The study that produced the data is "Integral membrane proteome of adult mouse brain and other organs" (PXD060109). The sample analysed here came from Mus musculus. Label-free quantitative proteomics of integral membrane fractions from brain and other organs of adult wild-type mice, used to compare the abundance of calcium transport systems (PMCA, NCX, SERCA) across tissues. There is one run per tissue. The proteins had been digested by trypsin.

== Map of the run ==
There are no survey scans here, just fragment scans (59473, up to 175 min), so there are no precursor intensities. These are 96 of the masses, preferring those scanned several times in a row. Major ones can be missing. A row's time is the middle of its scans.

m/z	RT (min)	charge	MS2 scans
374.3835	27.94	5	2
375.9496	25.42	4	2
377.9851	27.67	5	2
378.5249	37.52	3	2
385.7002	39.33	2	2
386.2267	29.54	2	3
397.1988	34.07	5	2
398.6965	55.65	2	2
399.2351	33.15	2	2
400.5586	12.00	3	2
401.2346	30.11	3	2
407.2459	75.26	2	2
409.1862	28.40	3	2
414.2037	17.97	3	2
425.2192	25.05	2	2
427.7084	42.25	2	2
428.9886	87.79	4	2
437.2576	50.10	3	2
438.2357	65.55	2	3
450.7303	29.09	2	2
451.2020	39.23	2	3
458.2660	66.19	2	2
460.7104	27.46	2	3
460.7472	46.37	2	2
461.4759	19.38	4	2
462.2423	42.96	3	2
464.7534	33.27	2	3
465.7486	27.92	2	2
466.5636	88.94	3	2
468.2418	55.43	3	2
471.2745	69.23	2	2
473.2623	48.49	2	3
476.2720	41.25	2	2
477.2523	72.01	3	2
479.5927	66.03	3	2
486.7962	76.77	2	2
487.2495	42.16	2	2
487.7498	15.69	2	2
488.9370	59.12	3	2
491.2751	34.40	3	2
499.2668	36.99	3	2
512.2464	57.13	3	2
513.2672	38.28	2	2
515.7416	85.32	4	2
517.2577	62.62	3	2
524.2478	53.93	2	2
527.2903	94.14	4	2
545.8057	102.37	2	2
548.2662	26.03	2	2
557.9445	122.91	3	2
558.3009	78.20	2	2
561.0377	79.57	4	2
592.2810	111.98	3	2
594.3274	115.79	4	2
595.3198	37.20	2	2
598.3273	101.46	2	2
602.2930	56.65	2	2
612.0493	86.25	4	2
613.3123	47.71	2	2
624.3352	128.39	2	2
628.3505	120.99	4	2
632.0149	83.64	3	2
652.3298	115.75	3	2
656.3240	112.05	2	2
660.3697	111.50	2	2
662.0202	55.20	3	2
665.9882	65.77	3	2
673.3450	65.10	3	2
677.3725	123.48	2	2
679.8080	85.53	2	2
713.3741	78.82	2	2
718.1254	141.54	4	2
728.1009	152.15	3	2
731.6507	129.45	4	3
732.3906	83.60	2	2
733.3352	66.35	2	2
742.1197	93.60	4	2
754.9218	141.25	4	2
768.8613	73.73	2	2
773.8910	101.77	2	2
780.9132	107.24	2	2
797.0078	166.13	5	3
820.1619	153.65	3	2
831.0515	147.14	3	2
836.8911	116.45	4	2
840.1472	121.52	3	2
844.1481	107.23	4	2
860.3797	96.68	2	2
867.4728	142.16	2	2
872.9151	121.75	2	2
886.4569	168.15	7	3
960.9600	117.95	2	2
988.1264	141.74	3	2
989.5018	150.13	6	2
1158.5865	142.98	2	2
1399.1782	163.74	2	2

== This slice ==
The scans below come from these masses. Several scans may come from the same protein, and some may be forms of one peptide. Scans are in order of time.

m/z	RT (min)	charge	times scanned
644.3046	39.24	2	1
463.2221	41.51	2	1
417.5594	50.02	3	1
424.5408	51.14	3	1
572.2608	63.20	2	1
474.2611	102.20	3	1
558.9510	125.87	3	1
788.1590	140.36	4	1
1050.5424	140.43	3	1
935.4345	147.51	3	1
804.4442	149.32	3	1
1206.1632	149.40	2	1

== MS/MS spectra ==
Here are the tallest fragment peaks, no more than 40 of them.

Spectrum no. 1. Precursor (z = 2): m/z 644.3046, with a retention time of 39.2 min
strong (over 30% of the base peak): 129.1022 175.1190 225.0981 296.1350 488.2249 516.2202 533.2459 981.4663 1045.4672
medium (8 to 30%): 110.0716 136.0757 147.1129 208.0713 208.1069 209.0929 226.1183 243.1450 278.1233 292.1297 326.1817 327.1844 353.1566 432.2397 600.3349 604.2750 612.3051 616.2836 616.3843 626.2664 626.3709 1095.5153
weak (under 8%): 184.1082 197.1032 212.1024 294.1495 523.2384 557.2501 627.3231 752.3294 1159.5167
Marked peaks:
- 147.11: y1 +K
- 294.15: y2 +M(+15.99)
- 604.28: y4 +FY
- 1045.47: y8
- 523.24: y8++
- 1159.52: y9 +N
- 243.15: b2 +KN
- 129.10: y1-H2O
- 981.47: y8-CH4SO
- 1095.52: y9-CH4SO
- 226.12: b2-NH3
- 612.31: parent-CH4SO++
- 136.08: imm. Y
ID: KNPNTEFYM(+15.99)K
Probability correct: 99%

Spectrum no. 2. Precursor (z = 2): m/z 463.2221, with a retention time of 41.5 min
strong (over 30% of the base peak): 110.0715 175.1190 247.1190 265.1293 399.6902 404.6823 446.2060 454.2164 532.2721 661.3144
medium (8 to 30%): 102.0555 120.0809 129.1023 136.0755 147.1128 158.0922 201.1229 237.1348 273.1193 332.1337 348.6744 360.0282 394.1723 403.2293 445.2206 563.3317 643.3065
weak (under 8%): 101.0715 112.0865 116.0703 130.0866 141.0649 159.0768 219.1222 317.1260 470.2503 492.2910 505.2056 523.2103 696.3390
Marked peaks:
- 175.12: y1 +R
- 403.23: y3 +ID
- 532.27: y4 +E
- 661.31: y5 +E
- 399.69: y6++ +H
- 265.13: b2 +(+27.99)-VH
- 394.17: b3 +E
- 523.21: b4 +E
- 158.09: y1-NH3
- 273.12: y2-NH3
- 643.31: y5-H2O
- 247.12: b2-H2O
- 505.21: b4-H2O
- 237.13: a2
- 454.22: parent-H2O++
- 102.06: imm. E
- 110.07: imm. H
- 112.09: imm. R-NH3
ID: (+27.99)-VHEEIDR
Probability correct: 85%
Other possibilities: anything else (15%)

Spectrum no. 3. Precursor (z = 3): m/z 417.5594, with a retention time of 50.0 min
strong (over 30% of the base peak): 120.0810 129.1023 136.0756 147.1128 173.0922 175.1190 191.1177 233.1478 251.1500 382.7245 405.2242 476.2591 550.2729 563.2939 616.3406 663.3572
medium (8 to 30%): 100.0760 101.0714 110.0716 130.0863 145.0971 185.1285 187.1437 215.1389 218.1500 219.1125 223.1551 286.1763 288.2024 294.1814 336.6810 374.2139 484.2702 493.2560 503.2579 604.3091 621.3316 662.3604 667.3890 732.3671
Marked peaks:
- 147.11: y1 +K
- 294.18: y2 +F
- 621.33: y5 +QQA
- 251.15: b2 +HL
- 405.22: b4 +PG
- 129.10: y1-H2O
- 130.09: y1-NH3
- 604.31: y5-NH3
- 732.37: y6-NH3
- 484.27: b5-H2O
- 223.16: a2
- 101.07: imm. Q
- 110.07: imm. H
- 120.08: imm. F
ID: HLPGPQQQAFK
Probability correct: 99%

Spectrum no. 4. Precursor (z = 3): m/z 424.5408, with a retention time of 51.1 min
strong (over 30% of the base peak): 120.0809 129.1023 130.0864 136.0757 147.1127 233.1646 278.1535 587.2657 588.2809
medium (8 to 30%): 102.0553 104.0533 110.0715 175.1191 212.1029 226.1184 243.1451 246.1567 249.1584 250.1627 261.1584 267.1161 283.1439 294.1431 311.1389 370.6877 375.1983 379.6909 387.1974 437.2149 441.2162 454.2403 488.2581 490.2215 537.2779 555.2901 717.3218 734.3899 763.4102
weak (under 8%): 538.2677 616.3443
Compared with scan 1, the neutral mass is about 15.99 Da lighter. The peaks in common include scan 1's b2 and y1. Moved by the same mass: scan 1's y2 to 278.15, y4 to 588.28.
Marked peaks:
- 147.11: y1 +K
- 278.15: y2 +M
- 441.22: y3 +Y
- 588.28: y4 +F
- 717.32: y5 +E
- 243.15: b2 +KN
- 454.24: b4 +PN
- 555.29: b5 +T
- 129.10: y1-H2O
- 130.09: y1-NH3
- 226.12: b2-NH3
- 437.21: b4-NH3
- 537.28: b5-H2O
- 212.10: int NP
- 283.14: int FY-CO
- 311.14: int FY
- 102.06: imm. E
- 104.05: imm. M
- 120.08: imm. F
- 136.08: imm. Y
ID: KNPNTEFYMK
Probability correct: 99%

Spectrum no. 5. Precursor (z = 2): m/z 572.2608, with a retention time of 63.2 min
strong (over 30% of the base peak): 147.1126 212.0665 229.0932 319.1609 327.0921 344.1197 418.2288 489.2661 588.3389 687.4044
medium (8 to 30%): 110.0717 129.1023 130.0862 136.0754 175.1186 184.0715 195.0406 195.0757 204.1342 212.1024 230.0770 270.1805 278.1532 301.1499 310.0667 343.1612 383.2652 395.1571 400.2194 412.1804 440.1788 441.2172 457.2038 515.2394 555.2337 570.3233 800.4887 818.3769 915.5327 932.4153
Compared with scan 4, this peptide measures about 128.09 Da lighter. Recurring here: that scan's y1, y2 and y3.
Marked peaks:
- 147.11: y1 +K
- 278.15: y2 +M
- 441.22: y3 +Y
- 818.38: y6 +TEF
- 932.42: y7 +N
- 515.24: y8++ +P
- 212.10: b2 +NP
- 129.10: y1-H2O
- 130.09: y1-NH3
- 195.08: b2-NH3
- 136.08: imm. Y
ID: NPNTEFYMK
Probability correct: 99%

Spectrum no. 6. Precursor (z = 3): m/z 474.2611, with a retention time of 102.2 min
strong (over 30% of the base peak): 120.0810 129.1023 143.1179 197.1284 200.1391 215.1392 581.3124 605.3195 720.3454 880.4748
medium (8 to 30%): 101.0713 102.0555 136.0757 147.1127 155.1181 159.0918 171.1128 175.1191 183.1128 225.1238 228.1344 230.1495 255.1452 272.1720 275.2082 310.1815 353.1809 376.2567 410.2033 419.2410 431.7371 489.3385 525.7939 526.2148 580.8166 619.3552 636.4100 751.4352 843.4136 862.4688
Marked peaks:
- 147.11: y1 +K
- 275.21: y2 +K
- 376.26: y3 +T
- 489.34: y4 +I
- 636.41: y5 +F
- 751.44: y6 +D
- 880.47: y7 +E
- 525.79: y9++ +GL
- 129.10: y1-H2O
- 862.47: y7-H2O
- 431.74: y7-H2O++
- 580.82: y10-H2O++
- 581.31: y10-NH3++
- 225.12: b2-H2O
- 353.18: b3-H2O
- 410.20: b4-H2O
- 102.06: a1
- 215.14: a2
- 101.07: imm. Q
- 120.08: imm. F
ID: ELQGLEDFITKK
Probability correct: 99%

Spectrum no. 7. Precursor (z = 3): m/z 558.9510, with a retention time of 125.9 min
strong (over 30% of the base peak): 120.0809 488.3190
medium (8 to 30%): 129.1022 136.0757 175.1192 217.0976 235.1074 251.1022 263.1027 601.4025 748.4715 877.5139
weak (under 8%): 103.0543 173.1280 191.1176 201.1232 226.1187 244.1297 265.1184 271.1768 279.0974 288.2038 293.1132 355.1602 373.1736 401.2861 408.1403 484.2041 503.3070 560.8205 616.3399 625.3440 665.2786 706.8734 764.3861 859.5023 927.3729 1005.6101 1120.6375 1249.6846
Marked peaks:
- 175.12: y1 +R
- 288.20: y2 +L
- 401.29: y3 +L
- 488.32: y4 +S
- 601.40: y5 +L
- 748.47: y6 +F
- 877.51: y7 +E
- 1005.61: y8 +K
- 503.31: y8++
- 1120.64: y9 +D
- 560.82: y9++
- 1249.68: y10 +E
- 625.34: y10++
- 706.87: y11++ +Y
- 764.39: y12++ +D
- 263.10: b2 +FD
- 927.37: b7
- 271.18: y2-NH3
- 859.50: y7-H2O
- 616.34: y10-H2O++
- 235.11: a2
- 173.13: int LS-CO
- 201.12: int LS
- 244.13: int DK
- 251.10: int DY-CO
- 265.12: int YE-CO
- 279.10: int DY
- 293.11: int YE
- 355.16: int EDK-H2O
- 373.17: int EDK
- 408.14: int DYE
- 120.08: imm. F
- 136.08: imm. Y
ID: FDYEDKEFLSLLR
Probability correct: 99%

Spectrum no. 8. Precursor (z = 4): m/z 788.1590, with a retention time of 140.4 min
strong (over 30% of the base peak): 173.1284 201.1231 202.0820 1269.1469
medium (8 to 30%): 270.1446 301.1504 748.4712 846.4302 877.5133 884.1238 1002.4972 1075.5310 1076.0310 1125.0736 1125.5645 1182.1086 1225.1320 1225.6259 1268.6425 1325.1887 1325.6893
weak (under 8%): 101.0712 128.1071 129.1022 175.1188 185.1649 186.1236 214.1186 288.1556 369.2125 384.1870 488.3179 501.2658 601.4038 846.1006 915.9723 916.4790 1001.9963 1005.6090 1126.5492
Compared with scan 7, this peptide measures about 1474.78 Da heavier. The peaks in common include scan 7's y1, y4, y5, y6, y7 and y8.
Marked peaks:
- 175.12: y1 +R
- 488.32: y4 +SLL
- 601.40: y5 +L
- 748.47: y6 +F
- 877.51: y7 +E
- 1005.61: y8 +K
- 915.97: y14++
- 1002.00: y16++ +GD
- 1075.53: y17++ +F
- 1125.07: y18++ +V
- 1225.13: y20++ +SI
- 1268.64: y21++ +S
- 846.10: y21+++
- 1325.19: y22++ +I
- 201.12: b2 +TV
- 288.16: b3 +S
- 501.27: b5 +NV
- 270.14: b3-H2O
- 384.19: b4-H2O
- 173.13: a2
- 186.12: int NV-CO
- 202.08: int SN
- 214.12: int NV
- 301.15: int VSN
- 846.43: y21+++ isotope
- 916.48: y14++ isotope
- 1002.50: y16++ isotope
- 1076.03: y17++ isotope
- 1225.63: y20++ isotope
- 1269.15: y21++ isotope
- 1325.69: y22++ isotope
ID: TVSNVISSIVFGDRFDYEDKEFLSLLR
Probability correct: 99%

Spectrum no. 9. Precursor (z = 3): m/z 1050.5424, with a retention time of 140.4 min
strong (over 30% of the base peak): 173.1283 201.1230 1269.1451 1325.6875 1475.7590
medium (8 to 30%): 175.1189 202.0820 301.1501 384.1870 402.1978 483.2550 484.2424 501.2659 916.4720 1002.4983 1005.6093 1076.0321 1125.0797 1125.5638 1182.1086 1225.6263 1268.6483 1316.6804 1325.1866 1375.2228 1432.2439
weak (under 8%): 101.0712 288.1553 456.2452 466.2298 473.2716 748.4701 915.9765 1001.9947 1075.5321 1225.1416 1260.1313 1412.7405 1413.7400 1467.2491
The same neutral mass as scan 8, at another charge and at about the same time. The peaks in common include that scan's y1, y6, y8, y14++, y16++, y17++, y21++ and y22++.
Marked peaks:
- 175.12: y1 +R
- 748.47: y6
- 1005.61: y8 +KE
- 1412.74: y11 +YED
- 915.98: y14++ +RFD
- 1001.99: y16++ +GD
- 1075.53: y17++ +F
- 1268.65: y21++
- 1325.19: y22++ +I
- 201.12: b2 +TV
- 288.16: b3 +S
- 402.20: b4 +N
- 501.27: b5 +V
- 1260.13: y21-NH3++
- 1316.68: y22-NH3++
- 384.19: b4-H2O
- 483.26: b5-H2O
- 484.24: b5-NH3
- 173.13: a2
- 473.27: a5
- 202.08: int SN
- 301.15: int VSN
- 916.47: y14++ isotope
- 1002.50: y16++ isotope
- 1076.03: y17++ isotope
- 1413.74: y11 isotope
ID: TVSNVISSIVFGDRFDYEDKEFLSLLR
Probability correct: 99%

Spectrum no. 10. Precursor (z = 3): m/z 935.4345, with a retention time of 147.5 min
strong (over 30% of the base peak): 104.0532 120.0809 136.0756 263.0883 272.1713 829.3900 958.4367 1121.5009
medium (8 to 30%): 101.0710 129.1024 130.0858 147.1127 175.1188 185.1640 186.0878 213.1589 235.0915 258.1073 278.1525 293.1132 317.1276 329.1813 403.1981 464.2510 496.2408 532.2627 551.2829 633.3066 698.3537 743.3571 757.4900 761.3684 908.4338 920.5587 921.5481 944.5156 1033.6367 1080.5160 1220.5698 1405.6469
Marked peaks:
- 147.11: y1 +K
- 278.15: y2 +M
- 464.25: y4 +SV
- 551.28: y5 +S
- 698.35: y6 +F
- 829.39: y7 +M
- 958.44: y8 +E
- 1121.50: y9 +Y
- 1220.57: y10 +V
- 1405.65: y12 +GQ
- 263.09: b2 +MM
- 633.31: b6
- 761.37: b7 +Q
- 908.43: b8 +F
- 1080.52: b10 +TA
- 129.10: y1-H2O
- 130.09: y1-NH3
- 743.36: b7-H2O
- 235.09: a2
- 186.09: int GQ
- 293.11: int YE
- 317.13: int MGQ
- 329.18: int SLQ
- 101.07: imm. Q
- 104.05: imm. M
- 120.08: imm. F
- 136.08: imm. Y
ID: MMLGSLQFTATSMGQVYEMFSSVMK
Probability correct: 99%

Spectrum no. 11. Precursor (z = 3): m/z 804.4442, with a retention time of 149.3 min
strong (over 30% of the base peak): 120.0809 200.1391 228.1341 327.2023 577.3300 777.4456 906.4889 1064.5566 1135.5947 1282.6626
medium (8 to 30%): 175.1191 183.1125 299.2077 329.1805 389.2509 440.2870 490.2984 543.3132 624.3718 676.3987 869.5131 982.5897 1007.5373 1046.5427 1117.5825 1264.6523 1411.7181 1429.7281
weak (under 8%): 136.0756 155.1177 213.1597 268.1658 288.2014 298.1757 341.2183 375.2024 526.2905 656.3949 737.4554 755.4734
Marked peaks:
- 175.12: y1 +R
- 288.20: y2 +L
- 389.25: y3 +T
- 490.30: y4 +T
- 577.33: y5 +S
- 676.40: y6 +V
- 777.45: y7 +T
- 906.49: y8 +E
- 1007.54: y9 +T
- 1064.56: y10 +G
- 1135.59: y11 +A
- 1282.66: y12 +F
- 1429.73: y13 +F
- 228.13: b2 +NL
- 327.20: b3 +V
- 440.29: b4 +L
- 869.51: b8
- 982.59: b9 +L
- 1046.54: y10-H2O
- 1117.58: y11-H2O
- 1264.65: y12-H2O
- 1411.72: y13-H2O
- 624.37: b6-H2O
- 737.46: b7-H2O
- 200.14: a2
- 299.21: a3
- 213.16: int LV
- 329.18: int TLN
- 341.22: int LNL
- 375.20: int NLF
- 120.08: imm. F
ID: NLVLTTLNLFFAGTETVSTTLR
Probability correct: 99%

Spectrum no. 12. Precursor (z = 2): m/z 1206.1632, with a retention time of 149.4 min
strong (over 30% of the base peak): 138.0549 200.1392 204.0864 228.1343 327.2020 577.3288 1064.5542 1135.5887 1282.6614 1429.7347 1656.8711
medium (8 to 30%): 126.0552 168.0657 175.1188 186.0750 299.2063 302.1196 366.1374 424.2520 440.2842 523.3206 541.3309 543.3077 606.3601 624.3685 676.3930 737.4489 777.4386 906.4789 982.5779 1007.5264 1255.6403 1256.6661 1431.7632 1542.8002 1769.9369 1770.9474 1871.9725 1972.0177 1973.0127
Same neutral mass as scan 11, at another charge and at about the same time. Shared peaks include that scan's y6, y7, y8, y9, y10, y11, y12 and y13.
Marked peaks:
- 175.12: y1 +R
- 577.33: y5
- 676.39: y6 +V
- 777.44: y7 +T
- 906.48: y8 +E
- 1007.53: y9 +T
- 1064.55: y10 +G
- 1135.59: y11 +A
- 1282.66: y12 +F
- 1429.73: y13 +F
- 1542.80: y14 +L
- 1656.87: y15 +N
- 1769.94: y16 +L
- 1972.02: y18 +TT
- 228.13: b2 +NL
- 327.20: b3 +V
- 440.28: b4 +L
- 541.33: b5 +T
- 982.58: b9
- 523.32: b5-H2O
- 624.37: b6-H2O
- 737.45: b7-H2O
- 200.14: a2
- 299.21: a3
- 1770.95: y16 isotope
- 1973.01: y18 isotope
ID: NLVLTTLNLFFAGTETVSTTLR
Probability correct: 99%

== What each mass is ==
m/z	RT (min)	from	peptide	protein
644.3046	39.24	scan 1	KNPNTEFYM(+15.99)K	Cyp2a4 (or a close relative)
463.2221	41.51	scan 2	(+27.99)-VHEEIDR	Cyp2a4 (or a close relative)
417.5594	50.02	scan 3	HLPGPQQQAFK	Cyp2a4 (or a close relative)
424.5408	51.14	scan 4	KNPNTEFYMK	Cyp2a4 (or a close relative)
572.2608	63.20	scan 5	NPNTEFYMK	Cyp2a4 (or a close relative)
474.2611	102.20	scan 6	ELQGLEDFITKK	Cyp2a4 (or a close relative)
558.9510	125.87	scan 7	FDYEDKEFLSLLR	Cyp2a4 (or a close relative)
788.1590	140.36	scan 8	TVSNVISSIVFGDRFDYEDKEFLSLLR	Cyp2a4 (or a close relative)
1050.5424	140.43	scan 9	TVSNVISSIVFGDRFDYEDKEFLSLLR	Cyp2a4 (or a close relative)
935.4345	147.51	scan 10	MMLGSLQFTATSMGQVYEMFSSVMK	Cyp2a4
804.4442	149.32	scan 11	NLVLTTLNLFFAGTETVSTTLR	Cyp2a4 (or a close relative)
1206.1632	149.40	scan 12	NLVLTTLNLFFAGTETVSTTLR	Cyp2a4 (or a close relative)

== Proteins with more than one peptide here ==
- Scans 1, 2, 3, 4, 5, 6, 7, 8, 9, 10, 11 and 12: 9 peptides of Cytochrome P450 2A4 (Cyp2a4, P15392). These scans cover residues 177-251, 280-311 and 327-333 of its 494 residues. 8 of the peptides could also come from a close relative.